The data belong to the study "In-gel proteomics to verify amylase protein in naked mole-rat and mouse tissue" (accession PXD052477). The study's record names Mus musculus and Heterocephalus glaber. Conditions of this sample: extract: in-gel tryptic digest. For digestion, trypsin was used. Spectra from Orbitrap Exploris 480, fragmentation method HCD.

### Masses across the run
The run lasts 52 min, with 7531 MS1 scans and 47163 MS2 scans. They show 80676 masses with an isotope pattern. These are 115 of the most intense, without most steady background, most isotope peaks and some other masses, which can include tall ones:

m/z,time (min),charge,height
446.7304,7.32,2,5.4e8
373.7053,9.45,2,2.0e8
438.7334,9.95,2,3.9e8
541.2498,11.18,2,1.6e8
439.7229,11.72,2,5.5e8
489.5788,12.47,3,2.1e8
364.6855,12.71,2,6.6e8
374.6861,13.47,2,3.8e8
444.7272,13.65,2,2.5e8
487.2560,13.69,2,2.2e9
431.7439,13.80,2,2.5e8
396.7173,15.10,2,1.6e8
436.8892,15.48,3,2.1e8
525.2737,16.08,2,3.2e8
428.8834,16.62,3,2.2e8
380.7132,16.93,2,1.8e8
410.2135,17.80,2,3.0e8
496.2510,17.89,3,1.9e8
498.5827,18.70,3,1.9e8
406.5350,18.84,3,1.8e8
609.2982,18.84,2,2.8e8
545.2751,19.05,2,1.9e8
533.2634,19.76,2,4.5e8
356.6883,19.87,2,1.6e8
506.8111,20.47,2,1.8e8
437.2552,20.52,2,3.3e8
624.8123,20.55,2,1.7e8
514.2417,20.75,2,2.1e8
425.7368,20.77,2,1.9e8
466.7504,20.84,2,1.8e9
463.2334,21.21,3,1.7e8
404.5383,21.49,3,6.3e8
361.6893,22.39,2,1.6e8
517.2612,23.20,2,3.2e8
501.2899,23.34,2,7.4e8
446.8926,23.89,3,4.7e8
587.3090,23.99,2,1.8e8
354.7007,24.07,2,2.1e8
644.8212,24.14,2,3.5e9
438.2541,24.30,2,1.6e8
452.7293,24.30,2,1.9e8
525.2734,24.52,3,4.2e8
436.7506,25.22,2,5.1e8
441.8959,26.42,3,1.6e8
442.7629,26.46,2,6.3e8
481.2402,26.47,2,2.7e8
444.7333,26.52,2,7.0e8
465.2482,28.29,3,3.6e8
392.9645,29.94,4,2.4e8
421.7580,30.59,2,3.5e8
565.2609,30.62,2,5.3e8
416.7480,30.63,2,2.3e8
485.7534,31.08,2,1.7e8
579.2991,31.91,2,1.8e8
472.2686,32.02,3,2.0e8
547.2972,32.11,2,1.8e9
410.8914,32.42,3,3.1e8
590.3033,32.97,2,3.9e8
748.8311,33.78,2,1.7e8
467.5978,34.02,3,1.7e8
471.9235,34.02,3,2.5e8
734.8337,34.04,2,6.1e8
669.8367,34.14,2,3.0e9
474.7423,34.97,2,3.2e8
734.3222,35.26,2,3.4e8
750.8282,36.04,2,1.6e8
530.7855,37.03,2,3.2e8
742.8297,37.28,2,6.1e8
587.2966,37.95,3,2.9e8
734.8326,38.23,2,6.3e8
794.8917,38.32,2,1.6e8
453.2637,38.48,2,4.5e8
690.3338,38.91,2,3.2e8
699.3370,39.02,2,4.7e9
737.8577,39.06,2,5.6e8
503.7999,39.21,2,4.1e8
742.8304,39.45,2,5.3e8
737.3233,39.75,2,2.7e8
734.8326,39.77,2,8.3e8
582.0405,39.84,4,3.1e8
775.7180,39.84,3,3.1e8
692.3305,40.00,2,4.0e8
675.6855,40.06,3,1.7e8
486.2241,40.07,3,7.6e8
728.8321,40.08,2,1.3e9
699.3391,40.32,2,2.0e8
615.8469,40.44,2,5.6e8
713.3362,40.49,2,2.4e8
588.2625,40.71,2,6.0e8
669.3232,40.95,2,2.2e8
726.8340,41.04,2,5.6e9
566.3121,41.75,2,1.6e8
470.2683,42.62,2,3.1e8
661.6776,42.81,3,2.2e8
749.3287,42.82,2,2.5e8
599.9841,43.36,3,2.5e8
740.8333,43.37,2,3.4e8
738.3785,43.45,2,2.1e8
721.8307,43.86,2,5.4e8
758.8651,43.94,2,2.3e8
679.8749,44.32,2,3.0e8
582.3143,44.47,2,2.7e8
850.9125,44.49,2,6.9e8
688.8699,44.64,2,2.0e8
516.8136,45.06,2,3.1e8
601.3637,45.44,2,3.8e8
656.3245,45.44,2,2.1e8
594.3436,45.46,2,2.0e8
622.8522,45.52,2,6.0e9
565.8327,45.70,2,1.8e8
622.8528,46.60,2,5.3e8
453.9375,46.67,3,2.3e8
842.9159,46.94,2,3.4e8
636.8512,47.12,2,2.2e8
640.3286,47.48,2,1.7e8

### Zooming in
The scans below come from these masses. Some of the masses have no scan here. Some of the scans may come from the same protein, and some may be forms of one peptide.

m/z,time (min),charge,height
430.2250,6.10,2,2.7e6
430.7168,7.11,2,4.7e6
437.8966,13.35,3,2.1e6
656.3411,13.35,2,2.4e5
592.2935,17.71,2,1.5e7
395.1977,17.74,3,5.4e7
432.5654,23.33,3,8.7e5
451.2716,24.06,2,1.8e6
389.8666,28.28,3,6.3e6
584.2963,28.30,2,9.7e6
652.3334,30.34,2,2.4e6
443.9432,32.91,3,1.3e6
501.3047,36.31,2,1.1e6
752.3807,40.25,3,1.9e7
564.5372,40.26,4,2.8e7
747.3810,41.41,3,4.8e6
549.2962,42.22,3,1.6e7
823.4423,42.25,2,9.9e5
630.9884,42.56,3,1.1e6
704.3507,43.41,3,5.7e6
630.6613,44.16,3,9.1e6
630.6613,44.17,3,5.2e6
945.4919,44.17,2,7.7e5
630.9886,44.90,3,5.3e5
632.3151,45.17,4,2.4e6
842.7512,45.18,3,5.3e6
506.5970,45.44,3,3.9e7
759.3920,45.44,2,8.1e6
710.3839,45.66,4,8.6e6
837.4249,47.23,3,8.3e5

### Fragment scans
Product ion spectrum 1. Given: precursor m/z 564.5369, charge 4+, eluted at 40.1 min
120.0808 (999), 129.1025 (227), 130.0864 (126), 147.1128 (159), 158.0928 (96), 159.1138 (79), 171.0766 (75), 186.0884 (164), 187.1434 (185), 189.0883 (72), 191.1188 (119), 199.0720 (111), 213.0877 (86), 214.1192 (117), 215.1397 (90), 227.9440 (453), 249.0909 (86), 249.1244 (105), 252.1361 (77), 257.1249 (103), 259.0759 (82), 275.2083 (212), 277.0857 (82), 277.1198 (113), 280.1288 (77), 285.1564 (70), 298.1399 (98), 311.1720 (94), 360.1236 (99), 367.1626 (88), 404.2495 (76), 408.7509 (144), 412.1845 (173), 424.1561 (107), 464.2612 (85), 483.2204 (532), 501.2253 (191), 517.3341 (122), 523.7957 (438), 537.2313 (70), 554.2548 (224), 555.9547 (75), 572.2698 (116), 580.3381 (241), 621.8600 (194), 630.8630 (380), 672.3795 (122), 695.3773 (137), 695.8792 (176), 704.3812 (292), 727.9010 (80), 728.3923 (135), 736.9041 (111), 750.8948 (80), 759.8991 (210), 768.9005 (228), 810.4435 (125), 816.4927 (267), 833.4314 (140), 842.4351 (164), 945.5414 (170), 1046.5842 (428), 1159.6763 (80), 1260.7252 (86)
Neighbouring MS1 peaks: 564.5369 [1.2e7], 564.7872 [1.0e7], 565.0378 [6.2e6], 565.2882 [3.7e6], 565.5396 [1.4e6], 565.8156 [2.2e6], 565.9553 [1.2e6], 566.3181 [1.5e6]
Fragment assignments: 120.0808 is immonium F | 129.1025 is y1-H2O | 130.0864 is y1-NH3 | 147.1128 is y1 | 158.0928 is internal NA-CO | 186.0884 is internal NA | 187.1434 is internal TL-CO | 189.0883 is a2 | 199.0720 is b2-H2O | 214.1192 is internal VN | 215.1397 is internal TL | 249.0909 is internal M(+15.99)T | 249.1244 is internal FE-CO | 257.1249 is internal NAA | 259.0759 is internal EM(+15.99)-H2O | 275.2083 is y2 | 277.0857 is internal EM(+15.99) | 277.1198 is internal FE | 285.1564 is internal VNA | 298.1399 is b3-H2O | 404.2495 is y3 | 408.7509 is y7^2 | 412.1845 is b4-H2O | 424.1561 is internal FEM(+15.99) | 464.2612 is y8-H2O^2 | 483.2204 is b5-H2O | 501.2253 is b5 | 517.3341 is y4 | 523.7957 is y9^2 | 554.2548 is b6-H2O | 572.2698 is b6 | 580.3381 is y10^2 | 621.8600 is y11-H2O^2 | 630.8630 is y11^2 | 672.3795 is y12-CH4SO^2 | 695.3773 is y12-H2O^2 | 695.8792 is y12-H2O^2+i | 704.3812 is y12^2 | 736.9041 is y13-CH4SO^2 | 759.8991 is y13-H2O^2 | 768.9005 is y13^2 | 816.4927 is y7 | 833.4314 is y14-H2O^2 | 842.4351 is y14^2 | 945.5414 is y8 | 1046.5842 is y9 | 1159.6763 is y10 | 1260.7252 is y11
Best match: ESVNAAFEM(+15.99)TLTEGNKLEKK
Probability correct: 0.99
Other candidates: none
From: Enoyl-CoA hydratase, mitochondrial (ECHS1, A0A0P6IX54, Heterocephalus glaber)

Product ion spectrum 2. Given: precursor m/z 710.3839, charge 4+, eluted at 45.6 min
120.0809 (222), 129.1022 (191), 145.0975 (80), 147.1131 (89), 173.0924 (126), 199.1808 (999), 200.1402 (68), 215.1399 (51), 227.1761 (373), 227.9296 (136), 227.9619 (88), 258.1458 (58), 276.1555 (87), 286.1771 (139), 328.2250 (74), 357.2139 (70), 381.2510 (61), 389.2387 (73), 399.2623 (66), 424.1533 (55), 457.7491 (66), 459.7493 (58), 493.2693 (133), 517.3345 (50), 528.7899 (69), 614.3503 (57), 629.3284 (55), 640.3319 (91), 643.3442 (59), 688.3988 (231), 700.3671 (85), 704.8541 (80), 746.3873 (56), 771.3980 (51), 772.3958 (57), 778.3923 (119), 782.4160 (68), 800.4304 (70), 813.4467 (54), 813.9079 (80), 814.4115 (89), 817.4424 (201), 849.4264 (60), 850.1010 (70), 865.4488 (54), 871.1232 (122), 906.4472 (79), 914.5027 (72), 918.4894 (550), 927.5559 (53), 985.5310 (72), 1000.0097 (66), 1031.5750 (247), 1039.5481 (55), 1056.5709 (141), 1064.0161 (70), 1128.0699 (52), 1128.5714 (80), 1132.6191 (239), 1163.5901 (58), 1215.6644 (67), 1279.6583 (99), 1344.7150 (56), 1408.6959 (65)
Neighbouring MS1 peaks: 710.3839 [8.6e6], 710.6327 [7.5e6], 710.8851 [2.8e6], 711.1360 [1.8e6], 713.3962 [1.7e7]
Fragment assignments: 120.0809 is immonium F | 129.1022 is y1-H2O | 145.0975 is internal TA-CO | 147.1131 is y1 | 173.0924 is internal TA | 199.1808 is a2 | 200.1402 is internal AK | 215.1399 is internal IT | 227.1761 is b2 | 258.1458 is y2-H2O | 276.1555 is y2 | 286.1771 is internal ITA | 328.2250 is b3 | 357.2139 is internal TAIA | 381.2510 is b4-H2O | 389.2387 is y3 | 399.2623 is b4 | 424.1533 is internal FEM(+15.99) | 459.7493 is y8^2 | 517.3345 is y4 | 614.3503 is y5-NH3 | 640.3319 is y11^2 | 688.3988 is y6 | 704.8541 is y12^2 | 746.3873 is y13-CH4SO^2 | 778.3923 is y13^2 | 813.9079 is y14^2 | 814.4115 is y14^2+i | 817.4424 is y7 | 849.4264 is y15^2 | 871.1232 is y24^3 | 906.4472 is y16^2 | 918.4894 is y8 | 927.5559 is b9 | 1031.5750 is y9 | 1064.0161 is y19^2 | 1128.0699 is y20^2 | 1128.5714 is y20^2+i | 1132.6191 is y10 | 1163.5901 is y21^2 | 1215.6644 is y11-CH4SO | 1279.6583 is y11 | 1408.6959 is y12
Best match: IITAIAKESVNAAFEM(+15.99)TLTEGNKLEK with an M+1 precursor
Probability correct: 0.99
Other candidates: none
From: Enoyl-CoA hydratase, mitochondrial (ECHS1, A0A0P6IX54, Heterocephalus glaber)

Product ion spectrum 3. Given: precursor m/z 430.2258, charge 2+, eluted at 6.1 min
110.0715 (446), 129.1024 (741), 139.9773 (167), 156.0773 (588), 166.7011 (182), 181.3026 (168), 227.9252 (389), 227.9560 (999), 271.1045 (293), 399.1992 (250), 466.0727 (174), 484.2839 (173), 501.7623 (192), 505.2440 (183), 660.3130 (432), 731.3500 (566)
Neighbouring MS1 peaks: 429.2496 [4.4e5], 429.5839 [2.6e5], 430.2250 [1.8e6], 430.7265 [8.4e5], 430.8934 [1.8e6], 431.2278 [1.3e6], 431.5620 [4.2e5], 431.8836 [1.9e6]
Fragment assignments: 110.0715 is immonium H | 156.0773 is y1 | 271.1045 is y2 | 399.1992 is y3 | 505.2440 is internal NFKD | 660.3130 is y5 | 731.3500 is y6
Best match: KANFKDH
Probability correct: 0.99
Other candidates: none
From: Enoyl-CoA hydratase, mitochondrial (ECHS1, A0A0P6IX54, Heterocephalus glaber)

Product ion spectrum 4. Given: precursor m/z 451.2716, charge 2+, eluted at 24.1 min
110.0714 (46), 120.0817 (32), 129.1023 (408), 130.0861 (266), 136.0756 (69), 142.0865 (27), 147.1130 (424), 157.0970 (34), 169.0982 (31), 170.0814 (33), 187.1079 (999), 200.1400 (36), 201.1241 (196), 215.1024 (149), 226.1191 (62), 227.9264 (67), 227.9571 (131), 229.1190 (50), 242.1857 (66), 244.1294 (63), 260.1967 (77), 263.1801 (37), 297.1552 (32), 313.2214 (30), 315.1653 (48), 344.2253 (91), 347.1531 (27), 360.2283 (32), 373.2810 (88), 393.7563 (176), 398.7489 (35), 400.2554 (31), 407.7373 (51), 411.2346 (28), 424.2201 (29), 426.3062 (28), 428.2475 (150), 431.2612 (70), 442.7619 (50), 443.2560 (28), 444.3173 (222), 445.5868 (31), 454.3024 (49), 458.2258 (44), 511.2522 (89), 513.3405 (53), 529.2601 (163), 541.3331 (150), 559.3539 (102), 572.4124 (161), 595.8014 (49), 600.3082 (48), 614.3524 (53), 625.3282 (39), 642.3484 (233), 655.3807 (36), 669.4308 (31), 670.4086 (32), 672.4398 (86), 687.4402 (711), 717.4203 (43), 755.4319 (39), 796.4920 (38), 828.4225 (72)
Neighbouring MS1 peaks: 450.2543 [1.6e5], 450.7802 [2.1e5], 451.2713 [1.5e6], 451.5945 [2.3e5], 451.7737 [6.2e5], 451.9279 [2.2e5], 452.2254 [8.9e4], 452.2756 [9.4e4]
Fragment assignments: 129.1023 is y1-H2O | 130.0861 is y1-NH3 | 147.1130 is y1 | 187.1079 is a2 | 200.1400 is internal KA | 215.1024 is b2 | 242.1857 is y2-H2O | 244.1294 is internal DK | 260.1967 is y2 | 313.2214 is internal KAL | 315.1653 is internal DKA | 344.2253 is y6^2 | 373.2810 is y3 | 393.7563 is y7^2 | 426.3062 is y4-H2O | 428.2475 is internal DKAL | 442.7619 is p-NH3^2 | 444.3173 is y4 | 458.2258 is b4 | 511.2522 is b5-H2O | 529.2601 is b5 | 572.4124 is y5 | 614.3524 is a6 | 625.3282 is b6-NH3 | 642.3484 is b6 | 669.4308 is y6-H2O | 670.4086 is y6-NH3 | 687.4402 is y6 | 755.4319 is b7
Best match: DVDKALLK
Probability correct: 0.90
Other candidates: none

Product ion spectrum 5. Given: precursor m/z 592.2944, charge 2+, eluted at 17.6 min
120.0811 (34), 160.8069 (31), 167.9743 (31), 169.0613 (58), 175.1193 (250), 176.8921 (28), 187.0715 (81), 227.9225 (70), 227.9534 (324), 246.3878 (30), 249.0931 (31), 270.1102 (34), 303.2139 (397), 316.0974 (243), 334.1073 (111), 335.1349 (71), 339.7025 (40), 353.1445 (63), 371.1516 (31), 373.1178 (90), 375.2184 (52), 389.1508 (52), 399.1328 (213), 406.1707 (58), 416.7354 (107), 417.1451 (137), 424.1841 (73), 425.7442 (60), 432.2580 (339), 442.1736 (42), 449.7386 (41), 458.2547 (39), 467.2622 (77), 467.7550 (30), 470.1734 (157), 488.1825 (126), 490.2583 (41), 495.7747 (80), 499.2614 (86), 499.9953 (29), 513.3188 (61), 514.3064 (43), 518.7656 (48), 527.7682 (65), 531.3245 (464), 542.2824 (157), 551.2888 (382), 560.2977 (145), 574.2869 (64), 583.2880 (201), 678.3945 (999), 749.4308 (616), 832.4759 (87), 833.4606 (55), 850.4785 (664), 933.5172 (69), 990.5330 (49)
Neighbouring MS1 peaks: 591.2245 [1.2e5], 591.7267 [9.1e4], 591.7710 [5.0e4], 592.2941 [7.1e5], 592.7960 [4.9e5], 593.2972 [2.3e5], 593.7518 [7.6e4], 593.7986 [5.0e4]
Fragment assignments: 120.0811 is immonium F | 169.0613 is b2-H2O | 175.1193 is y1 | 187.0715 is b2 | 249.0931 is internal M(+15.99)T | 270.1102 is b3-CH4SO | 303.2139 is y2 | 316.0974 is b3-H2O | 334.1073 is b3 | 339.7025 is y5^2 | 375.2184 is y6^2 | 416.7354 is y7-H2O^2 | 417.1451 is b4-H2O | 425.7442 is y7^2 | 432.2580 is y3 | 467.2622 is y8-CH4SO^2 | 488.1825 is b5-H2O | 490.2583 is y8-H2O^2 | 495.7747 is y9-CH4SO^2 | 499.2614 is y8^2 | 513.3188 is y4-H2O | 518.7656 is y9-H2O^2 | 527.7682 is y9^2 | 531.3245 is y4 | 560.2977 is p-CH4SO^2 | 583.2880 is p-H2O^2 | 678.3945 is y5 | 749.4308 is y6 | 832.4759 is y7-H2O | 833.4606 is y7-NH3 | 850.4785 is y7 | 933.5172 is y8-CH4SO | 990.5330 is y9-CH4SO
Best match: EGM(+15.99)TAFVEKR
Probability correct: 0.99
Other candidates: none
From: Enoyl-CoA hydratase, mitochondrial (ECHS1, A0A0P6IX54, Heterocephalus glaber)

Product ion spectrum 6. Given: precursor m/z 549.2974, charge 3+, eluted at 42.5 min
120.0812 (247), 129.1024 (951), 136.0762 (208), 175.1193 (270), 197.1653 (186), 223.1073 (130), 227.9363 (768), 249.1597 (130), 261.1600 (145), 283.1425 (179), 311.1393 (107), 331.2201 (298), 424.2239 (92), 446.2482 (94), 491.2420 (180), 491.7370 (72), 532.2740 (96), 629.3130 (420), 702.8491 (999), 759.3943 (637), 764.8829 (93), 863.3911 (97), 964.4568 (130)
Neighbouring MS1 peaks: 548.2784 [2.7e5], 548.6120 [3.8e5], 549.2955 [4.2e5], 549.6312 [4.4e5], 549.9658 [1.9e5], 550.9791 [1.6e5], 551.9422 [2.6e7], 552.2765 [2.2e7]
Fragment assignments: 120.0812 is immonium F | 136.0762 is immonium Y | 175.1193 is y1 | 261.1600 is internal LF | 283.1425 is internal FY-CO | 311.1393 is internal FY | 331.2201 is y2 | 424.2239 is internal LFY | 446.2482 is y3 | 491.2420 is y8^2 | 629.3130 is y10^2 | 702.8491 is y11^2 | 759.3943 is y12^2 | 964.4568 is y8-NH3
Best match: KLFYLTFATDDRR
Probability correct: 0.99
Other candidates: none
From: Enoyl-CoA hydratase, mitochondrial (ECHS1, A0A0P6IX54, Heterocephalus glaber)

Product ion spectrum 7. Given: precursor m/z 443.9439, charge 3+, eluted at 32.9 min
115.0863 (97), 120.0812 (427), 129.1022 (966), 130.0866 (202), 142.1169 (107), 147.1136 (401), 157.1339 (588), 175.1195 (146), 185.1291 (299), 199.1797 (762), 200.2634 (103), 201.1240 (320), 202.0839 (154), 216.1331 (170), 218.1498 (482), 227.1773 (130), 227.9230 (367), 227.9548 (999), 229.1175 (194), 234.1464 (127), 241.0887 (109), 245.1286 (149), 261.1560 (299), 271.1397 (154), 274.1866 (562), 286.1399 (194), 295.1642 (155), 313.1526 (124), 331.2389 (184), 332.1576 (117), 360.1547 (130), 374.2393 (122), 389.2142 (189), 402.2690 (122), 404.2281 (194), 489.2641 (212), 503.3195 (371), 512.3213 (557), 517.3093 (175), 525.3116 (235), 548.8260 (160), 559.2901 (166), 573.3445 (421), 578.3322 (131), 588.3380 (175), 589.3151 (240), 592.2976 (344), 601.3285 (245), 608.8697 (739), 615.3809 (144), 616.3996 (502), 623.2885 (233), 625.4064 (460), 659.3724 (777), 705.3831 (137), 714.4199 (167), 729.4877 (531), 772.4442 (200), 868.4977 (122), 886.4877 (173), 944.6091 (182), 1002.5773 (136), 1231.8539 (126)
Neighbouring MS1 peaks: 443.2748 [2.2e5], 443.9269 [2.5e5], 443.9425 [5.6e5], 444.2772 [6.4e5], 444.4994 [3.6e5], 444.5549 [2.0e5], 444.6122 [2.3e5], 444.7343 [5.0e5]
Fragment assignments: 129.1022 is y1-H2O | 130.0866 is y1-NH3 | 147.1136 is y1 | 157.1339 is a2 | 185.1291 is b2 | 201.1240 is y2-NH3 | 218.1498 is y2 | 331.2389 is y3 | 360.1547 is internal ASNS | 402.2690 is y4 | 503.3195 is y5 | 573.3445 is y11^2 | 601.3285 is b6 | 608.8697 is y12^2 | 616.3996 is y6 | 714.4199 is b7 | 729.4877 is y7 | 944.6091 is y9
Best match: IASNSKIITAIAK
Probability correct: 0.99
Other candidates: none
From: Enoyl-CoA hydratase, mitochondrial (ECHS1, A0A0P6IX54, Heterocephalus glaber)

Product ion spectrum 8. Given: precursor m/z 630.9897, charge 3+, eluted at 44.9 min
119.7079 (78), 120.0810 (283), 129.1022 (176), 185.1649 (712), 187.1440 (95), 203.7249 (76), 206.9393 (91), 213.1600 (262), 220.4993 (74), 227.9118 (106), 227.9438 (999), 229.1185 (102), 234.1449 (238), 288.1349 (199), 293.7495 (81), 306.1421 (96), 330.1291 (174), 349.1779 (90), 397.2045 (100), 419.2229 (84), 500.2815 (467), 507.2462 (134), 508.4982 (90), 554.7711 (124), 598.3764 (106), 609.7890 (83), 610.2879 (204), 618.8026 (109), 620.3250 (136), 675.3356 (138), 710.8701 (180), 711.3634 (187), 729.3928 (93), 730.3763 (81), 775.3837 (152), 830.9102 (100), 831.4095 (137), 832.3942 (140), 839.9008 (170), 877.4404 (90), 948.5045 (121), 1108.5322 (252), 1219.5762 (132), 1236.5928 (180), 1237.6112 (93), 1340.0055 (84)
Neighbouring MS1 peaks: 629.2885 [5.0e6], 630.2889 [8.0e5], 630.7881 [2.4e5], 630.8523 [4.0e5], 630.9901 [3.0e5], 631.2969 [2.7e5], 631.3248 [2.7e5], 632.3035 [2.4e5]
Fragment assignments: 129.1022 is y1-H2O | 185.1649 is a2 | 213.1600 is b2 | 229.1185 is internal VE | 234.1449 is y2 | 330.1291 is internal EEA | 349.1779 is y3 | 507.2462 is y5 | 554.7711 is y10^2 | 609.7890 is y11-H2O^2 | 610.2879 is y11-NH3^2 | 618.8026 is y11^2 | 620.3250 is y6 | 675.3356 is y12^2 | 710.8701 is y13^2 | 775.3837 is y14^2 | 830.9102 is y15-H2O^2 | 831.4095 is y15-H2O^2+i | 839.9008 is y15^2 | 948.5045 is y9 | 1108.5322 is y10 | 1219.5762 is y11-NH3 | 1236.5928 is y11
Best match: LVEEAIQC(+57.02)AEKIASN(+0.98)SK
Probability correct: 0.98
Other candidates: none
From: Enoyl-CoA hydratase, mitochondrial (ECHS1, A0A0P6IX54, Heterocephalus glaber)

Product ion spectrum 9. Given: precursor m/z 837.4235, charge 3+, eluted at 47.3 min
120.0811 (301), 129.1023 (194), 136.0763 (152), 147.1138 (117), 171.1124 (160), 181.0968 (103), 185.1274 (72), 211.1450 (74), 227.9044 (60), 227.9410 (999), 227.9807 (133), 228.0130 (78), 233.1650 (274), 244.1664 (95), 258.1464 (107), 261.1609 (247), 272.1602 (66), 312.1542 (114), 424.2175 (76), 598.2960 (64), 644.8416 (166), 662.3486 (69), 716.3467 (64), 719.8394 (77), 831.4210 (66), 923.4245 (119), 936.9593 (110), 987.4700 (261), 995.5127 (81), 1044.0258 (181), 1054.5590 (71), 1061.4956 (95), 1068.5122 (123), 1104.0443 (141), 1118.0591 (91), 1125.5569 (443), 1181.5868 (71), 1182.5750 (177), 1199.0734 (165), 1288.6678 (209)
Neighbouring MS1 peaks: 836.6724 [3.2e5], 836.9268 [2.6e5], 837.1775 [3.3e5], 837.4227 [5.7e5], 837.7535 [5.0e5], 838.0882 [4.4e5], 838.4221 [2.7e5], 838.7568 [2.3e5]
Fragment assignments: 120.0811 is immonium F | 129.1023 is y1-H2O | 136.0763 is immonium Y | 147.1138 is y1 | 233.1650 is a2 | 258.1464 is y2-H2O | 261.1609 is b2 | 424.2175 is b3 | 662.3486 is y11^2 | 831.4210 is p-H2O^3 | 936.9593 is y16^2 | 987.4700 is y17^2 | 1044.0258 is y18^2 | 1068.5122 is b18^2 | 1118.0591 is b19^2 | 1125.5569 is y19^2 | 1182.5750 is b20^2 | 1199.0734 is y20^2
Best match: LFYLTFATDDRREGMTAFVEK
Probability correct: 0.90
Other candidates: none
From: Enoyl-CoA hydratase, mitochondrial (ECHS1, A0A0P6IX54, Heterocephalus glaber)

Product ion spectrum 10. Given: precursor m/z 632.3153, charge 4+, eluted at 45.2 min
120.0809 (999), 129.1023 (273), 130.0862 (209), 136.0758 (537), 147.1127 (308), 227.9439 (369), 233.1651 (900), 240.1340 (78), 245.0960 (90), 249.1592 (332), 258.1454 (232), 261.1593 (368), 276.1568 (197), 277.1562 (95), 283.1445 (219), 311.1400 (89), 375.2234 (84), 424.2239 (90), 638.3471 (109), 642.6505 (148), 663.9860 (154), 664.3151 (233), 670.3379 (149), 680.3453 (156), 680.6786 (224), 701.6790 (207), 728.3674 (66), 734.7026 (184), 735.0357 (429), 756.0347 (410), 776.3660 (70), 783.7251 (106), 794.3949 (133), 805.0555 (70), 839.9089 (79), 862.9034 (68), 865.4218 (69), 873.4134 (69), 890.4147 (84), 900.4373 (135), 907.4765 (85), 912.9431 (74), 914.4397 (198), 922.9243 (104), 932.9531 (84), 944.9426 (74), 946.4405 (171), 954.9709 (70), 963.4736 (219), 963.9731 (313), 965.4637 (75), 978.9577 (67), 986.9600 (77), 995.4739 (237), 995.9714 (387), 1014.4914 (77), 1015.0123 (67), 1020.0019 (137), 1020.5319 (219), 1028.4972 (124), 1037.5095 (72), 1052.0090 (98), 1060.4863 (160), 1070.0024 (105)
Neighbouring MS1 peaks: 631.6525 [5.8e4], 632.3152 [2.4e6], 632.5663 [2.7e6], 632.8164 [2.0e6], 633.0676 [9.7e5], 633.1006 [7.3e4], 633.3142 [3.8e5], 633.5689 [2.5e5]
Compared with scan 9, this peptide measures about 15.98 Da heavier. The peaks in common include that scan's b2, b3 and y1. Moved by the same mass, divided by the ion's charge: scan 9's y11^2 to 670.3379, y16^2 to 944.9426, y17^2 to 995.4739, y18^2 to 1052.0090.
Fragment assignments: 120.0809 is immonium F | 129.1023 is y1-H2O | 130.0862 is y1-NH3 | 136.0758 is immonium Y | 147.1127 is y1 | 233.1651 is a2 | 249.1592 is internal YL-CO | 258.1454 is y2-H2O | 261.1593 is b2 | 276.1568 is y2 | 277.1562 is internal YL | 283.1445 is internal FY-CO | 311.1400 is internal FY | 375.2234 is y3 | 424.2239 is b3 | 638.3471 is b5 | 663.9860 is y17^3 | 664.3151 is y17^3+i | 670.3379 is y11^2 | 701.6790 is y18^3 | 756.0347 is y19^3 | 776.3660 is y13-H2O^2 | 805.0555 is y20^3 | 862.9034 is y15-NH3^2 | 912.9431 is y16-CH4SO^2 | 944.9426 is y16^2 | 963.4736 is y9-CH4SO | 986.9600 is y17-NH3^2 | 995.4739 is y17^2 | 995.9714 is y17^2+i | 1052.0090 is y18^2
Best match: LFYLTFATDDRREGM(+15.99)TAFVEK
Probability correct: 0.90
Other candidates: none
From: Enoyl-CoA hydratase, mitochondrial (ECHS1, A0A0P6IX54, Heterocephalus glaber)

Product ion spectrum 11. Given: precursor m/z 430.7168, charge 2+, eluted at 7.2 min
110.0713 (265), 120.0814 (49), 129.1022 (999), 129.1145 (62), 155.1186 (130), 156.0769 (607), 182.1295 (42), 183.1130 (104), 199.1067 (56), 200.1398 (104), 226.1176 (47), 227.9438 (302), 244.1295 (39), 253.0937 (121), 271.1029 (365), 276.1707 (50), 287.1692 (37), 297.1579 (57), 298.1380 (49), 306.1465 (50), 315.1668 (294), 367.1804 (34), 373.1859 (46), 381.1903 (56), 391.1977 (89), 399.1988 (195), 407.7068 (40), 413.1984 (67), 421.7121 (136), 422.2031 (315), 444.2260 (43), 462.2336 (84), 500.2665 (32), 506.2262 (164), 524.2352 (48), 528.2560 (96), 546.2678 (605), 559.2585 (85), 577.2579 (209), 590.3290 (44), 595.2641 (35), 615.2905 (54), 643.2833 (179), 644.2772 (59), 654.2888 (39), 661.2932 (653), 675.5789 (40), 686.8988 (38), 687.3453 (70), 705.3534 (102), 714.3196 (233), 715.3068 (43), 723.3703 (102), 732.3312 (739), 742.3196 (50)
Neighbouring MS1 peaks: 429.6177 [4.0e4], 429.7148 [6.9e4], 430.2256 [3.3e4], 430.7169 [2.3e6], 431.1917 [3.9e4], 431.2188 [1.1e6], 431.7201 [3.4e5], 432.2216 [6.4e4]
Against scan 3, the neutral mass is about 0.98 Da heavier. Recurring here: that scan's y1, y2 and y3. Moved by the same mass: scan 3's y5 to 661.2932, y6 to 732.3312.
Fragment assignments: 110.0713 is immonium H | 120.0814 is immonium F | 156.0769 is y1 | 182.1295 is b2-H2O | 183.1130 is b2-NH3 | 200.1398 is b2 | 244.1295 is internal KD | 253.0937 is y2-H2O | 271.1029 is y2 | 276.1707 is internal FK | 287.1692 is a3 | 297.1579 is b3-H2O | 298.1380 is b3-NH3 | 315.1668 is b3 | 381.1903 is y3-H2O | 391.1977 is internal N(+0.98)FK | 399.1988 is y3 | 421.7121 is p-H2O^2 | 422.2031 is p-NH3^2 | 444.2260 is b4-H2O | 462.2336 is b4 | 506.2262 is internal N(+0.98)FKD | 528.2560 is y4-H2O | 546.2678 is y4 | 590.3290 is b5 | 643.2833 is y5-H2O | 661.2932 is y5 | 687.3453 is b6-H2O | 705.3534 is b6 | 714.3196 is y6-H2O | 715.3068 is y6-NH3 | 732.3312 is y6
Best match: KAN(+0.98)FKDH
Probability correct: 0.99
Other candidates: none
From: Enoyl-CoA hydratase, mitochondrial (ECHS1, A0A0P6IX54, Heterocephalus glaber)

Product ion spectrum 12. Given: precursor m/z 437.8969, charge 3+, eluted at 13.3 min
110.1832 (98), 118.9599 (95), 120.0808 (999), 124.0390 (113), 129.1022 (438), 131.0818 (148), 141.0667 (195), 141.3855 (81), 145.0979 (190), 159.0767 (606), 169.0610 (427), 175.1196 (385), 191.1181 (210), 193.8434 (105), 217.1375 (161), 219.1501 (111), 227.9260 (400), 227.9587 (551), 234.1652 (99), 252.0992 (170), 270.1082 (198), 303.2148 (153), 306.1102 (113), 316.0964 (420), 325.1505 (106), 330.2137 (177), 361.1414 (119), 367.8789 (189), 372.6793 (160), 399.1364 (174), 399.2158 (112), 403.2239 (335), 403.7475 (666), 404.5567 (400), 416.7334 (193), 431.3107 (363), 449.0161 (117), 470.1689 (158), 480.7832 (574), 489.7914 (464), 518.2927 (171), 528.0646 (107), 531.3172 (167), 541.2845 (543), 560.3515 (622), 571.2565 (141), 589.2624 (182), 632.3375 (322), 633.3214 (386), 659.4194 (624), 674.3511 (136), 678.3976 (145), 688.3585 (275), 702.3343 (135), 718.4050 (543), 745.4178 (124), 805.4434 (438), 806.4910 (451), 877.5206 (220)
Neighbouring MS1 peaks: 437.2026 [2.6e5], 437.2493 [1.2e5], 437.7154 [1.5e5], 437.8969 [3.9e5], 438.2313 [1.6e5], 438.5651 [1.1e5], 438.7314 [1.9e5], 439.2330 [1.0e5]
Relative to scan 5, the neutral mass is about 128.09 Da heavier. Moved by the same mass: scan 5's y1 to 303.2148 (y2 here), y2 to 431.3107 (y3 here), y3 to 560.3515 (y4 here), y4 to 659.4194 (y5 here), y5 to 806.4910 (y6 here).
Fragment assignments: 120.0808 is immonium F | 129.1022 is y1-H2O | 159.0767 is a2 | 169.0610 is b2-H2O | 270.1082 is b3-CH4SO | 303.2148 is y2 | 306.1102 is a3 | 316.0964 is b3-H2O | 330.2137 is y5^2 | 403.7475 is y6^2 | 431.3107 is y3 | 480.7832 is y8-H2O^2 | 489.7914 is y8^2 | 560.3515 is y4 | 589.2624 is b6-CH4SO | 659.4194 is y5 | 806.4910 is y6 | 877.5206 is y7
Best match: EGM(+15.99)TAFVEKRK
Probability correct: 0.99
Other candidates: none
From: Enoyl-CoA hydratase, mitochondrial (ECHS1, A0A0P6IX54, Heterocephalus glaber)

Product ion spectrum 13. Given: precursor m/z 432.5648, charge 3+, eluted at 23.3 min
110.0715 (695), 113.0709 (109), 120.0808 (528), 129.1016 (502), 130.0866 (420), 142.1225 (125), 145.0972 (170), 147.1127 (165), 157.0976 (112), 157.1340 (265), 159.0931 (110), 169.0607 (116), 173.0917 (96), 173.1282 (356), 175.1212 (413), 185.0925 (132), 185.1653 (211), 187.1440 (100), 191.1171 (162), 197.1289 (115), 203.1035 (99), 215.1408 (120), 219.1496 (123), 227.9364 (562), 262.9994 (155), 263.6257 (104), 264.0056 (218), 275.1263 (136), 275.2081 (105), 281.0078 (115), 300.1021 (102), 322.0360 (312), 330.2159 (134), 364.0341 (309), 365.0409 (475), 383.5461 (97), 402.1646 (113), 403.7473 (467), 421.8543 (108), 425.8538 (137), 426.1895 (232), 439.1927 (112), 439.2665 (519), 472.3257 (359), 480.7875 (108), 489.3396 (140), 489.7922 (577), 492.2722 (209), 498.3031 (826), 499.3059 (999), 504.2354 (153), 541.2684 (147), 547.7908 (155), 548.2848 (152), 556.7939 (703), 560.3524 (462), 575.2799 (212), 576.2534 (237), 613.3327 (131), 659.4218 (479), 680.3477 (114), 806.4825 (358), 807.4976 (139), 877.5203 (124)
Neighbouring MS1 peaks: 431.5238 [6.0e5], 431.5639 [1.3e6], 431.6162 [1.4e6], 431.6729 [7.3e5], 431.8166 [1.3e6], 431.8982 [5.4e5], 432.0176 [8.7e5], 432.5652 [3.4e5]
Relative to scan 12, this peptide measures about 16.00 Da lighter. Recurring here: scan 12's y4, y5, y5^2, y6, y6^2, y7 and y8^2.
Fragment assignments: 120.0808 is immonium F | 129.1016 is y1-H2O | 130.0866 is y1-NH3 | 147.1127 is y1 | 169.0607 is b2-H2O | 300.1021 is b3-H2O | 330.2159 is y5^2 | 403.7473 is y6^2 | 439.2665 is y7^2 | 480.7875 is y8-H2O^2 | 489.7922 is y8^2 | 560.3524 is y4 | 575.2799 is b10^2 | 659.4218 is y5 | 806.4825 is y6 | 877.5203 is y7
Best match: EGMTAFVEKRK
Probability correct: 0.99
Other candidates: none
From: Enoyl-CoA hydratase, mitochondrial (ECHS1, A0A0P6IX54, Heterocephalus glaber)

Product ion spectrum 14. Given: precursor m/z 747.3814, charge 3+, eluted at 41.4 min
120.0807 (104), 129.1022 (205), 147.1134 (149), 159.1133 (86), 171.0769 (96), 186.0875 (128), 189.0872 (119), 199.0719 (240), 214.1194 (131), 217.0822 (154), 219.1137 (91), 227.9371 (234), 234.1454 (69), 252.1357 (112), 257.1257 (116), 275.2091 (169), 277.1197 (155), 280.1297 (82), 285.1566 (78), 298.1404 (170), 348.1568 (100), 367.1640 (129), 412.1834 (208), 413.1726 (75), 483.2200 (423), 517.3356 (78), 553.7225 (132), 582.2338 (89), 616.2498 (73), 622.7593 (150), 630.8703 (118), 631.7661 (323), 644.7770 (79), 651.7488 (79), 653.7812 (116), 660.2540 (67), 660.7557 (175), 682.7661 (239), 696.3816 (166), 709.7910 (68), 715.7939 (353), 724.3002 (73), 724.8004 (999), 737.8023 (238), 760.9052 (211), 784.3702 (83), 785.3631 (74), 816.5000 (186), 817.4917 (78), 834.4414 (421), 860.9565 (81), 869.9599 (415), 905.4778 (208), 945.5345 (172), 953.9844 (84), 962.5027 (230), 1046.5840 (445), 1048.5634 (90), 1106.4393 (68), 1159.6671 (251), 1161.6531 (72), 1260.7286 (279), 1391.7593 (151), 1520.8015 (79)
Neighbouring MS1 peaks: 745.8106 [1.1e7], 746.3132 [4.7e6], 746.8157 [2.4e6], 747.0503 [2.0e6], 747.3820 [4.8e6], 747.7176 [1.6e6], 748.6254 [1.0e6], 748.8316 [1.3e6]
Fragment assignments: 120.0807 is immonium F | 129.1022 is y1-H2O | 147.1134 is y1 | 186.0875 is internal NA | 189.0872 is a2 | 199.0719 is b2-H2O | 214.1194 is internal VN | 217.0822 is b2 | 219.1137 is internal AF | 257.1257 is internal NAA | 275.2091 is y2 | 277.1197 is internal FE | 285.1566 is internal VNA | 298.1404 is b3-H2O | 348.1568 is internal AFE | 412.1834 is b4-H2O | 413.1726 is b4-NH3 | 483.2200 is b5-H2O | 517.3356 is y4 | 630.8703 is y11^2 | 696.3816 is y12^2 | 760.9052 is y13^2 | 816.5000 is y7 | 834.4414 is y14^2 | 860.9565 is y15-H2O^2 | 869.9599 is y15^2 | 905.4778 is y16^2 | 945.5345 is y8 | 953.9844 is y17-NH3^2 | 962.5027 is y17^2 | 1046.5840 is y9 | 1159.6671 is y10 | 1260.7286 is y11 | 1391.7593 is y12 | 1520.8015 is y13
Best match: ESVNAAFEMTLTEGNKLEKK with an M+1 precursor
Probability correct: 0.99
Other candidates: none
From: Enoyl-CoA hydratase, mitochondrial (ECHS1, A0A0P6IX54, Heterocephalus glaber)

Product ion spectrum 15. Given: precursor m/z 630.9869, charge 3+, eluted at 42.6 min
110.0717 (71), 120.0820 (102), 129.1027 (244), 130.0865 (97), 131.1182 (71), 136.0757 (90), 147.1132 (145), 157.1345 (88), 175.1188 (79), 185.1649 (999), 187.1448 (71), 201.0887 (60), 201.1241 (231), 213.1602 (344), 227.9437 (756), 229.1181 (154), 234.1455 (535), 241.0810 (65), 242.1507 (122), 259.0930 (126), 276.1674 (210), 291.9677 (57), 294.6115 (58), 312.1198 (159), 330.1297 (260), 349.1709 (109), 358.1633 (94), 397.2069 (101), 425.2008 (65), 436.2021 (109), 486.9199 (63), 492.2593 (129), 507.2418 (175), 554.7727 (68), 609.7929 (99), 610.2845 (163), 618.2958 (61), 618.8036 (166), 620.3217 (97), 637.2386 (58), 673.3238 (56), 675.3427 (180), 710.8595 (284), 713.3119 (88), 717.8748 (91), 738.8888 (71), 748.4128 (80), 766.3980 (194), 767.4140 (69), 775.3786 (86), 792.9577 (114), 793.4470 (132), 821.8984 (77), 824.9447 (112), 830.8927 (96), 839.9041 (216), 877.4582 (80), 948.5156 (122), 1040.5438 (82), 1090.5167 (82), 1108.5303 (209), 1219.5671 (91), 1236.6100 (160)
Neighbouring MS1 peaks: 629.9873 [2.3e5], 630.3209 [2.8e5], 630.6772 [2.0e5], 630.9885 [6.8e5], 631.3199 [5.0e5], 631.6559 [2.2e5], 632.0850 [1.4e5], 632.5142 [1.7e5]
The same precursor as scan 8, but 2 min earlier. Recurring here: that scan's y10, y10^2, y11, y11^2, y12^2, y13^2, y14^2 and y15^2.
Fragment assignments: 129.1027 is y1-H2O | 130.0865 is y1-NH3 | 147.1132 is y1 | 185.1649 is a2 | 201.0887 is internal EA | 201.1241 is internal VE-CO | 213.1602 is b2 | 229.1181 is internal VE | 234.1455 is y2 | 241.0810 is internal EE-H2O | 242.1507 is internal IQ | 259.0930 is internal EE | 312.1198 is internal EEA-H2O | 330.1297 is internal EEA | 349.1709 is y3 | 358.1633 is internal VEE | 436.2021 is y4 | 507.2418 is y5 | 554.7727 is y10^2 | 609.7929 is y11-H2O^2 | 610.2845 is y11-NH3^2 | 618.8036 is y11^2 | 620.3217 is y6 | 675.3427 is y12^2 | 710.8595 is y13^2 | 748.4128 is y7 | 766.3980 is b7-NH3 | 775.3786 is y14^2 | 830.8927 is y15-H2O^2 | 839.9041 is y15^2 | 877.4582 is y8 | 948.5156 is y9 | 1090.5167 is y10-H2O | 1108.5303 is y10 | 1219.5671 is y11-NH3 | 1236.6100 is y11
Best match: LVEEAIQC(+57.02)AEKIASN(+0.98)SK
Probability correct: 0.99
Other candidates: none
From: Enoyl-CoA hydratase, mitochondrial (ECHS1, A0A0P6IX54, Heterocephalus glaber)

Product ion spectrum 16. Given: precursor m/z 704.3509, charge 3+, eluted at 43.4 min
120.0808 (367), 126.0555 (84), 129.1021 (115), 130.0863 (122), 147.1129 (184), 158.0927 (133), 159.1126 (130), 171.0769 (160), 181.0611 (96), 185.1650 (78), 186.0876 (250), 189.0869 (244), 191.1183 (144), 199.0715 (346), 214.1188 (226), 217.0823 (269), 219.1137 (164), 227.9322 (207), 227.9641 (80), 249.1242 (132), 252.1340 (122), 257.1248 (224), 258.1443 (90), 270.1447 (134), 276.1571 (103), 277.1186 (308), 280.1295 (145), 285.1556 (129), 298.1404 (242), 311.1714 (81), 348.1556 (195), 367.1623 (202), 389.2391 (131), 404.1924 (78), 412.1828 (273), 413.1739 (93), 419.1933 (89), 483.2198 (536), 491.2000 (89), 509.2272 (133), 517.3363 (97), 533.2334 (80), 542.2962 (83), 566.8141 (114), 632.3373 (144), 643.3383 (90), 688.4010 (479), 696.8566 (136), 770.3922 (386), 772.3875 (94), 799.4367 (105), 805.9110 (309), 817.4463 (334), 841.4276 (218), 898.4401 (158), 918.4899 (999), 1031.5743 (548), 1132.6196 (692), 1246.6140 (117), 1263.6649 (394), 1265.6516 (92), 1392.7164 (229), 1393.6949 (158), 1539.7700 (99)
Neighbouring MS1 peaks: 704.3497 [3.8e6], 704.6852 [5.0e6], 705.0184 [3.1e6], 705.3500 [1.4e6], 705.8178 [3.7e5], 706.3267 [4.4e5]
Relative to scan 1, the neutral mass is about 144.09 Da lighter. Shared peaks include that scan's y1. Shifted by that mass, divided by the ion's charge: that scan's y12^2 to 632.3373 (y11^2 here), y13^2 to 696.8566 (y12^2 here), y14^2 to 770.3922 (y13^2 here).
Fragment assignments: 120.0808 is immonium F | 129.1021 is y1-H2O | 130.0863 is y1-NH3 | 147.1129 is y1 | 158.0927 is internal NA-CO | 186.0876 is internal NA | 189.0869 is a2 | 191.1183 is internal AF-CO | 199.0715 is b2-H2O | 214.1188 is internal VN | 217.0823 is b2 | 219.1137 is internal AF | 249.1242 is internal FE-CO | 257.1248 is internal NAA | 258.1443 is y2-H2O | 276.1571 is y2 | 277.1186 is internal FE | 285.1556 is internal VNA | 298.1404 is b3-H2O | 348.1556 is internal AFE | 389.2391 is y3 | 404.1924 is internal NAAF | 412.1828 is b4-H2O | 419.1933 is internal AAFE | 483.2198 is b5-H2O | 517.3363 is y4 | 566.8141 is y10^2 | 632.3373 is y11^2 | 688.4010 is y6 | 696.8566 is y12^2 | 770.3922 is y13^2 | 799.4367 is y7-H2O | 805.9110 is y14^2 | 817.4463 is y7 | 841.4276 is y15^2 | 898.4401 is y16^2 | 918.4899 is y8 | 1031.5743 is y9 | 1132.6196 is y10 | 1263.6649 is y11 | 1392.7164 is y12 | 1539.7700 is y13
Best match: ESVNAAFEMTLTEGNKLEK
Probability correct: 0.99
Other candidates: none
From: Enoyl-CoA hydratase, mitochondrial (ECHS1, A0A0P6IX54, Heterocephalus glaber)

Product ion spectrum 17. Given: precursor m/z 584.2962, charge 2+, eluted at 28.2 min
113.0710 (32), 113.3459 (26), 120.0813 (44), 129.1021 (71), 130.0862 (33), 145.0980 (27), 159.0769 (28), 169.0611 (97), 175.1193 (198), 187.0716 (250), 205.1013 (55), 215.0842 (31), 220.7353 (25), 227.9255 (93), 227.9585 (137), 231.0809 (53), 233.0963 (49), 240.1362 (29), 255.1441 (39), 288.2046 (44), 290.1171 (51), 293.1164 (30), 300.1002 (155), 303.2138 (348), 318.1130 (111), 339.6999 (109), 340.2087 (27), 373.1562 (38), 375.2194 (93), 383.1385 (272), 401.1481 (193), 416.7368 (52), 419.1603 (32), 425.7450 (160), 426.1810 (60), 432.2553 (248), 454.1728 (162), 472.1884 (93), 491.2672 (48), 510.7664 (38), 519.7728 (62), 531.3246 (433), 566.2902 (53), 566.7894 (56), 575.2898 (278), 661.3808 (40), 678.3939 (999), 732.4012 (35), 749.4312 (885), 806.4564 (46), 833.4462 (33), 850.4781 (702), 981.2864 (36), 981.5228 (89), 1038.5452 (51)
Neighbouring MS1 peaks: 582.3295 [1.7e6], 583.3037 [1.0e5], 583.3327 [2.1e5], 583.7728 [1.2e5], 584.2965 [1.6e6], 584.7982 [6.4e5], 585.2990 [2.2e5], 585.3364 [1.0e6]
Against scan 5, the neutral mass is about 16.00 Da lighter. The peaks in common include scan 5's y3, y4, y5, y5^2, y6, y6^2, y7 and y7^2. Shifted by that mass, divided by the ion's charge: scan 5's b3 to 318.1130, y8^2 to 491.2672, y9^2 to 519.7728.
Fragment assignments: 120.0813 is immonium F | 159.0769 is a2 | 169.0611 is b2-H2O | 175.1193 is y1 | 187.0716 is b2 | 205.1013 is internal MT-CO | 215.0842 is internal MT-H2O | 233.0963 is internal MT | 290.1171 is a3 | 300.1002 is b3-H2O | 303.2138 is y2 | 318.1130 is b3 | 339.6999 is y5^2 | 375.2194 is y6^2 | 401.1481 is b4-H2O | 416.7368 is y7-H2O^2 | 419.1603 is b4 | 425.7450 is y7^2 | 432.2553 is y3 | 472.1884 is b5-H2O | 491.2672 is y8^2 | 510.7664 is y9-H2O^2 | 519.7728 is y9^2 | 531.3246 is y4 | 575.2898 is p-H2O^2 | 678.3939 is y5 | 732.4012 is y6-NH3 | 749.4312 is y6 | 833.4462 is y7-NH3 | 850.4781 is y7 | 981.5228 is y8 | 1038.5452 is y9
Best match: EGMTAFVEKR
Probability correct: 0.99
Other candidates: none
From: Enoyl-CoA hydratase, mitochondrial (ECHS1, A0A0P6IX54, Heterocephalus glaber)

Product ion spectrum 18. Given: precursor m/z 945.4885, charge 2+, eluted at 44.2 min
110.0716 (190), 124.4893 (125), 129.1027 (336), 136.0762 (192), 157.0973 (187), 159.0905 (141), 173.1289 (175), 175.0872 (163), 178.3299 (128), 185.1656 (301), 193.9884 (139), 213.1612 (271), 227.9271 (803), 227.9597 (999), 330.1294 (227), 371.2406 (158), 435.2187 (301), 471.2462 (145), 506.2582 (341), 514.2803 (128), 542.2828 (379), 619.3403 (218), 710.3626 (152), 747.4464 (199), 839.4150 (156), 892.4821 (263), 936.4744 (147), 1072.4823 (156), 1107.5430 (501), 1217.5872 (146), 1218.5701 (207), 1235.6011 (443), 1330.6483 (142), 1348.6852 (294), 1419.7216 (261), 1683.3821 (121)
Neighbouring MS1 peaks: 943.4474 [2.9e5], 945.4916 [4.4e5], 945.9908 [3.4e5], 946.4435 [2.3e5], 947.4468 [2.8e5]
Against scan 15, the neutral mass is about 0.98 Da lighter. The peaks in common include that scan's b2. Moved by the same mass: that scan's y4 to 435.2187, y5 to 506.2582, y6 to 619.3403, y7 to 747.4464, y10 to 1107.5430.
Fragment assignments: 129.1027 is y1-H2O | 185.1656 is a2 | 213.1612 is b2 | 330.1294 is internal EEA | 435.2187 is y4 | 471.2462 is b4 | 506.2582 is y5 | 542.2828 is b5 | 619.3403 is y6 | 710.3626 is y13^2 | 747.4464 is y7 | 839.4150 is y15^2 | 936.4744 is p-H2O^2 | 1107.5430 is y10 | 1217.5872 is y11-H2O | 1218.5701 is y11-NH3 | 1235.6011 is y11 | 1348.6852 is y12 | 1419.7216 is y13
Best match: LVEEAIQC(+57.02)AEKIASNSK
Probability correct: 0.99
Other candidates: none
From: Enoyl-CoA hydratase, mitochondrial (ECHS1, A0A0P6IX54, Heterocephalus glaber)

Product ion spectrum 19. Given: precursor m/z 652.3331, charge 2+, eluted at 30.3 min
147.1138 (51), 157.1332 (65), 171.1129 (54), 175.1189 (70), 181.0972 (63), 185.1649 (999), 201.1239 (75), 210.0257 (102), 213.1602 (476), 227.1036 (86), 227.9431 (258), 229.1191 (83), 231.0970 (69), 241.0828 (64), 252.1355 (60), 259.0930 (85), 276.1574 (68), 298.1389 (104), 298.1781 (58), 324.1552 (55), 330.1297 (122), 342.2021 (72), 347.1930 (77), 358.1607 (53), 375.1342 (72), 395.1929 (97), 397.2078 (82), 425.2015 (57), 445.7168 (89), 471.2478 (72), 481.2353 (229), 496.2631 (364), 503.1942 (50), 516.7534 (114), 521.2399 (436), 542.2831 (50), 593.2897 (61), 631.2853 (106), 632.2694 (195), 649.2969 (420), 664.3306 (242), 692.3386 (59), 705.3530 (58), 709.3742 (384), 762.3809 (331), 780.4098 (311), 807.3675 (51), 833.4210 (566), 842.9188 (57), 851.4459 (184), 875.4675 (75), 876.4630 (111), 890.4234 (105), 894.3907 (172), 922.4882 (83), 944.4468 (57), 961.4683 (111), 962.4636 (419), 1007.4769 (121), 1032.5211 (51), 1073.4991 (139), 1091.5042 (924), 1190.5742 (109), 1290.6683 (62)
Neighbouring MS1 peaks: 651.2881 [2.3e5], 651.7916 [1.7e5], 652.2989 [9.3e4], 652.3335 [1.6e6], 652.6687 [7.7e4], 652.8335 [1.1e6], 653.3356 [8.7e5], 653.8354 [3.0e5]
Compared with scan 18, this peptide measures about 586.31 Da lighter. Recurring here: that scan's b2, b4 and b5. Shifted by that mass: that scan's y10 to 521.2399 (y4 here), y11 to 649.2969 (y5 here), y12 to 762.3809 (y6 here), y13 to 833.4210 (y7 here).
Fragment assignments: 147.1138 is y1 | 185.1649 is a2 | 201.1239 is internal VE-CO | 213.1602 is b2 | 229.1191 is internal VE | 231.0970 is internal EE-CO | 241.0828 is internal EE-H2O | 259.0930 is internal EE | 276.1574 is y2 | 330.1297 is internal EEA | 342.2021 is b3 | 347.1930 is y3 | 358.1607 is internal VEE | 375.1342 is internal C(+71.04)AE | 471.2478 is b4 | 503.1942 is internal QC(+71.04)AE | 521.2399 is y4 | 542.2831 is b5 | 631.2853 is y5-H2O | 632.2694 is y5-NH3 | 649.2969 is y5 | 762.3809 is y6 | 833.4210 is y7 | 944.4468 is y8-H2O | 962.4636 is y8 | 1073.4991 is y9-H2O | 1091.5042 is y9 | 1190.5742 is y10
Best match: LVEEAIQC(+71.04)AEK
Probability correct: 0.90
Other candidates: none
From: Enoyl-CoA hydratase, mitochondrial (ECHS1, A0A0P6IX54, Heterocephalus glaber)

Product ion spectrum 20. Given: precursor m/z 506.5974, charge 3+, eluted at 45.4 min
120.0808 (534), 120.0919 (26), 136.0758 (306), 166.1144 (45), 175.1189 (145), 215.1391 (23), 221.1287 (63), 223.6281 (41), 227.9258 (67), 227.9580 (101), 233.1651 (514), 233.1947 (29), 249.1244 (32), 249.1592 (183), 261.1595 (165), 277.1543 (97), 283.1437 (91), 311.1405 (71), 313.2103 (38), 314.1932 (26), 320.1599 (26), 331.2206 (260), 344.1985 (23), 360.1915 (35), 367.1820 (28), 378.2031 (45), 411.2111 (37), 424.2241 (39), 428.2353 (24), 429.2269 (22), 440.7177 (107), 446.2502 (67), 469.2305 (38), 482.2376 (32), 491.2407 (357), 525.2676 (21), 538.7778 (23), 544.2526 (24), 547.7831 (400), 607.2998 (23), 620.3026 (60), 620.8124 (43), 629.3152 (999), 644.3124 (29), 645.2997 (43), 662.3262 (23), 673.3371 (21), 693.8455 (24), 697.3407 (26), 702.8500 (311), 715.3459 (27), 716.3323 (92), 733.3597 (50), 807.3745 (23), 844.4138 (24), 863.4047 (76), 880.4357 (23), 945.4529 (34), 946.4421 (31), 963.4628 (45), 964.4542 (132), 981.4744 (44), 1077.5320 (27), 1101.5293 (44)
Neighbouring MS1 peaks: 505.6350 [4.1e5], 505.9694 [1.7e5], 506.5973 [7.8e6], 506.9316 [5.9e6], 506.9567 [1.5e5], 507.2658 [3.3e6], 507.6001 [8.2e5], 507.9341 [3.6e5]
Compared with scan 6, the neutral mass is about 128.10 Da lighter. Shared peaks include that scan's y1, y2, y3, y8^2, y10^2 and y11^2.
Fragment assignments: 120.0808 is immonium F | 136.0758 is immonium Y | 166.1144 is y2^2 | 175.1189 is y1 | 215.1391 is internal LT | 221.1287 is internal TF-CO | 223.6281 is y3^2 | 233.1651 is a2 | 249.1244 is internal TF | 249.1592 is internal YL-CO | 261.1595 is b2 | 277.1543 is internal YL | 283.1437 is internal FY-CO | 311.1405 is internal FY | 313.2103 is y2-H2O | 314.1932 is y2-NH3 | 320.1599 is internal TFA | 331.2206 is y2 | 360.1915 is internal YLT-H2O | 367.1820 is y6^2 | 378.2031 is internal YLT | 424.2241 is b3 | 428.2353 is y3-H2O | 429.2269 is y3-NH3 | 440.7177 is y7^2 | 446.2502 is y3 | 482.2376 is y8-H2O^2 | 491.2407 is y8^2 | 525.2676 is internal FYLT | 538.7778 is y9-H2O^2 | 544.2526 is y4-NH3 | 547.7831 is y9^2 | 620.3026 is y10-H2O^2 | 629.3152 is y10^2 | 644.3124 is y5-H2O | 645.2997 is y5-NH3 | 662.3262 is y5 | 693.8455 is y11-H2O^2 | 702.8500 is y11^2 | 715.3459 is y6-H2O | 716.3323 is y6-NH3 | 733.3597 is y6 | 863.4047 is y7-NH3 | 880.4357 is y7 | 963.4628 is y8-H2O | 964.4542 is y8-NH3 | 981.4744 is y8 | 1077.5320 is y9-NH3
Best match: LFYLTFATDDRR
Probability correct: 0.99
Other candidates: none
From: Enoyl-CoA hydratase, mitochondrial (ECHS1, A0A0P6IX54, Heterocephalus glaber)

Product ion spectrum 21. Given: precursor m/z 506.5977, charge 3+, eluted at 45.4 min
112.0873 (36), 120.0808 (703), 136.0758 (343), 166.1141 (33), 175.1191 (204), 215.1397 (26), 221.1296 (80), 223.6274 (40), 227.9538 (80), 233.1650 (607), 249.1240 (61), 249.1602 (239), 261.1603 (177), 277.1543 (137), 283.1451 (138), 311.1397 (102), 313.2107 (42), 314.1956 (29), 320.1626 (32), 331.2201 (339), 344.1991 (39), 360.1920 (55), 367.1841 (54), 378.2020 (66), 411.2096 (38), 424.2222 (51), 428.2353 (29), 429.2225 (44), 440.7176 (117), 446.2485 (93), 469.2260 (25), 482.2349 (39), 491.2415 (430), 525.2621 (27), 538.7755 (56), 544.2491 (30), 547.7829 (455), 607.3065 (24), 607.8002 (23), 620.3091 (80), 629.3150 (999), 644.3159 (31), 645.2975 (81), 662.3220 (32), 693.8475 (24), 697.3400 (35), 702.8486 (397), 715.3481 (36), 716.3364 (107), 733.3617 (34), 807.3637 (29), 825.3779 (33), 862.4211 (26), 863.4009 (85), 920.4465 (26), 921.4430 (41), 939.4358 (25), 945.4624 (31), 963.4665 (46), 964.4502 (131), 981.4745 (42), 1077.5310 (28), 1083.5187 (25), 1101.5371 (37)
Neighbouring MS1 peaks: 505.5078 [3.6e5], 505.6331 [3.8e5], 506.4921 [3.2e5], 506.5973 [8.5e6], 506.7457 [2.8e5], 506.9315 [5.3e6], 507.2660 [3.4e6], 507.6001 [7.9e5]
Same precursor as scan 20 and at about the same time. Recurring here: that scan's y6, y6^2, y7^2, y8, y8^2, y9^2, y10^2 and y11^2.
Fragment assignments: 112.0873 is immonium R-NH3 | 120.0808 is immonium F | 136.0758 is immonium Y | 166.1141 is y2^2 | 175.1191 is y1 | 215.1397 is internal LT | 221.1296 is internal TF-CO | 223.6274 is y3^2 | 233.1650 is a2 | 249.1240 is internal TF | 249.1602 is internal YL-CO | 261.1603 is b2 | 277.1543 is internal YL | 283.1451 is internal FY-CO | 311.1397 is internal FY | 313.2107 is y2-H2O | 314.1956 is y2-NH3 | 320.1626 is internal TFA | 331.2201 is y2 | 360.1920 is internal YLT-H2O | 367.1841 is y6^2 | 378.2020 is internal YLT | 424.2222 is b3 | 428.2353 is y3-H2O | 429.2225 is y3-NH3 | 440.7176 is y7^2 | 446.2485 is y3 | 482.2349 is y8-H2O^2 | 491.2415 is y8^2 | 538.7755 is y9-H2O^2 | 544.2491 is y4-NH3 | 547.7829 is y9^2 | 620.3091 is y10-H2O^2 | 629.3150 is y10^2 | 644.3159 is y5-H2O | 645.2975 is y5-NH3 | 662.3220 is y5 | 693.8475 is y11-H2O^2 | 702.8486 is y11^2 | 715.3481 is y6-H2O | 716.3364 is y6-NH3 | 733.3617 is y6 | 862.4211 is y7-H2O | 863.4009 is y7-NH3 | 963.4665 is y8-H2O | 964.4502 is y8-NH3 | 981.4745 is y8 | 1077.5310 is y9-NH3
Best match: LFYLTFATDDRR
Probability correct: 0.99
Other candidates: none
From: Enoyl-CoA hydratase, mitochondrial (ECHS1, A0A0P6IX54, Heterocephalus glaber)

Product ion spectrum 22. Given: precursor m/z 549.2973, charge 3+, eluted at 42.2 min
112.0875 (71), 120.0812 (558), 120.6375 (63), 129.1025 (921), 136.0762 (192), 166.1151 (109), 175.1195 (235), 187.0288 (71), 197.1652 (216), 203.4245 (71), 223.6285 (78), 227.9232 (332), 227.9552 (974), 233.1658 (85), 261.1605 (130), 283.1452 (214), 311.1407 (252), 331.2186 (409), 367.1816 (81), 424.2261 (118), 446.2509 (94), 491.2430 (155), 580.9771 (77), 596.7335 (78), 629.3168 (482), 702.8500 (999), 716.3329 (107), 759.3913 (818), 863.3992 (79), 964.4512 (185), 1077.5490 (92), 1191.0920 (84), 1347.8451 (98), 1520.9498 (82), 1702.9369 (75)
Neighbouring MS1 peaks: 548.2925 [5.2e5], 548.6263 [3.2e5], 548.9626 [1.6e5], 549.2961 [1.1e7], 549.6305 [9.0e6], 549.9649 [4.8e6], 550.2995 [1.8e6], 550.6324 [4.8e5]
The same precursor as scan 6 and at about the same time. The peaks in common include scan 6's y1, y2, y3, y8^2, y10^2, y11^2 and y12^2.
Fragment assignments: 112.0875 is immonium R-NH3 | 120.0812 is immonium F | 136.0762 is immonium Y | 166.1151 is y2^2 | 175.1195 is y1 | 223.6285 is y3^2 | 233.1658 is internal LF-CO | 261.1605 is internal LF | 283.1452 is internal FY-CO | 311.1407 is internal FY | 331.2186 is y2 | 367.1816 is y6^2 | 424.2261 is internal LFY | 446.2509 is y3 | 491.2430 is y8^2 | 629.3168 is y10^2 | 702.8500 is y11^2 | 716.3329 is y6-NH3 | 759.3913 is y12^2 | 863.3992 is y7-NH3 | 964.4512 is y8-NH3 | 1077.5490 is y9-NH3
Best match: KLFYLTFATDDRR
Probability correct: 0.99
Other candidates: none
From: Enoyl-CoA hydratase, mitochondrial (ECHS1, A0A0P6IX54, Heterocephalus glaber)

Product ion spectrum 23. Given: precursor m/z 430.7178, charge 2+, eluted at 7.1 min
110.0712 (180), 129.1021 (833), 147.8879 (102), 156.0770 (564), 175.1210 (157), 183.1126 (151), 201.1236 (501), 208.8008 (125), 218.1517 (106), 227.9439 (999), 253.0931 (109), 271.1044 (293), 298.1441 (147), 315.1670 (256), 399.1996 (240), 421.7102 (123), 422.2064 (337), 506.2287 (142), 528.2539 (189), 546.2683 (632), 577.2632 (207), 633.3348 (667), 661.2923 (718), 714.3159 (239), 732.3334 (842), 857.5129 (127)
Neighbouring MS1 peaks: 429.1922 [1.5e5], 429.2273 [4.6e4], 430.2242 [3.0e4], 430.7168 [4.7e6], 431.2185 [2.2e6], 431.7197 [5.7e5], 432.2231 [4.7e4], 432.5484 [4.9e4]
Same precursor as scan 11 and at about the same time. Recurring here: scan 11's b3, y1, y2, y3, y4, y5 and y6.
Fragment assignments: 110.0712 is immonium H | 156.0770 is y1 | 183.1126 is b2-NH3 | 253.0931 is y2-H2O | 271.1044 is y2 | 298.1441 is b3-NH3 | 315.1670 is b3 | 399.1996 is y3 | 421.7102 is p-H2O^2 | 422.2064 is p-NH3^2 | 506.2287 is internal N(+0.98)FKD | 528.2539 is y4-H2O | 546.2683 is y4 | 661.2923 is y5 | 714.3159 is y6-H2O | 732.3334 is y6
Best match: KAN(+0.98)FKDH
Probability correct: 0.99
Other candidates: none
From: Enoyl-CoA hydratase, mitochondrial (ECHS1, A0A0P6IX54, Heterocephalus glaber)

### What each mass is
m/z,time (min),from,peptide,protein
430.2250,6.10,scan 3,KANFKDH,ECHS1
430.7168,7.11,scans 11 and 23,KAN(+0.98)FKDH,ECHS1
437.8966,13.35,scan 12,EGM(+15.99)TAFVEKRK,ECHS1
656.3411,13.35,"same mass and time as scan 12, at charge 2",EGM(+15.99)TAFVEKRK,ECHS1
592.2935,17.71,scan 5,EGM(+15.99)TAFVEKR,ECHS1
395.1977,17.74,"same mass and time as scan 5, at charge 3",EGM(+15.99)TAFVEKR,ECHS1
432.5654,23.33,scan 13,EGMTAFVEKRK,ECHS1
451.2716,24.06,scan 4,DVDKALLK,-
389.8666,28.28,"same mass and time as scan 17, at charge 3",EGMTAFVEKR,ECHS1
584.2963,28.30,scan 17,EGMTAFVEKR,ECHS1
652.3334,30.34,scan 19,LVEEAIQC(+71.04)AEK,ECHS1
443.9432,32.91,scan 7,IASNSKIITAIAK,ECHS1
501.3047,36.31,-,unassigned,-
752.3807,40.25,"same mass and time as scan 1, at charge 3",ESVNAAFEM(+15.99)TLTEGNKLEKK,ECHS1
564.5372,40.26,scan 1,ESVNAAFEM(+15.99)TLTEGNKLEKK,ECHS1
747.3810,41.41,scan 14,ESVNAAFEMTLTEGNKLEKK with an M+1 precursor,ECHS1
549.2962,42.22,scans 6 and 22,KLFYLTFATDDRR,ECHS1
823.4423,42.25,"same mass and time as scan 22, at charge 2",KLFYLTFATDDRR,ECHS1
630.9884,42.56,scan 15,LVEEAIQC(+57.02)AEKIASN(+0.98)SK,ECHS1
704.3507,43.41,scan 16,ESVNAAFEMTLTEGNKLEK,ECHS1
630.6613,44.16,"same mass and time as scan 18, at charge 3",LVEEAIQC(+57.02)AEKIASNSK,ECHS1
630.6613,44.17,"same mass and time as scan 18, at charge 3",LVEEAIQC(+57.02)AEKIASNSK,ECHS1
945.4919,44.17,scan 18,LVEEAIQC(+57.02)AEKIASNSK,ECHS1
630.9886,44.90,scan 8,LVEEAIQC(+57.02)AEKIASN(+0.98)SK,ECHS1
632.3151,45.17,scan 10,LFYLTFATDDRREGM(+15.99)TAFVEK,ECHS1
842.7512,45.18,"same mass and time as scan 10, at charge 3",LFYLTFATDDRREGM(+15.99)TAFVEK,ECHS1
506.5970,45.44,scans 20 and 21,LFYLTFATDDRR,ECHS1
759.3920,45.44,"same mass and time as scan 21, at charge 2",LFYLTFATDDRR,ECHS1
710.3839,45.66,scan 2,IITAIAKESVNAAFEM(+15.99)TLTEGNKLEK with an M+1 precursor,ECHS1
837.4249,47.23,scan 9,LFYLTFATDDRREGMTAFVEK,ECHS1

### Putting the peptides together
- Scans 1, 2, 3, 5, 6, 7, 8, 9, 10, 11, 12, 13, 14, 15, 16, 17, 18, 19, 20, 21, 22 and 23: 12 peptides of Enoyl-CoA hydratase, mitochondrial (ECHS1, A0A0P6IX54, Heterocephalus glaber). These scans cover residues 218-290 of its 290 residues.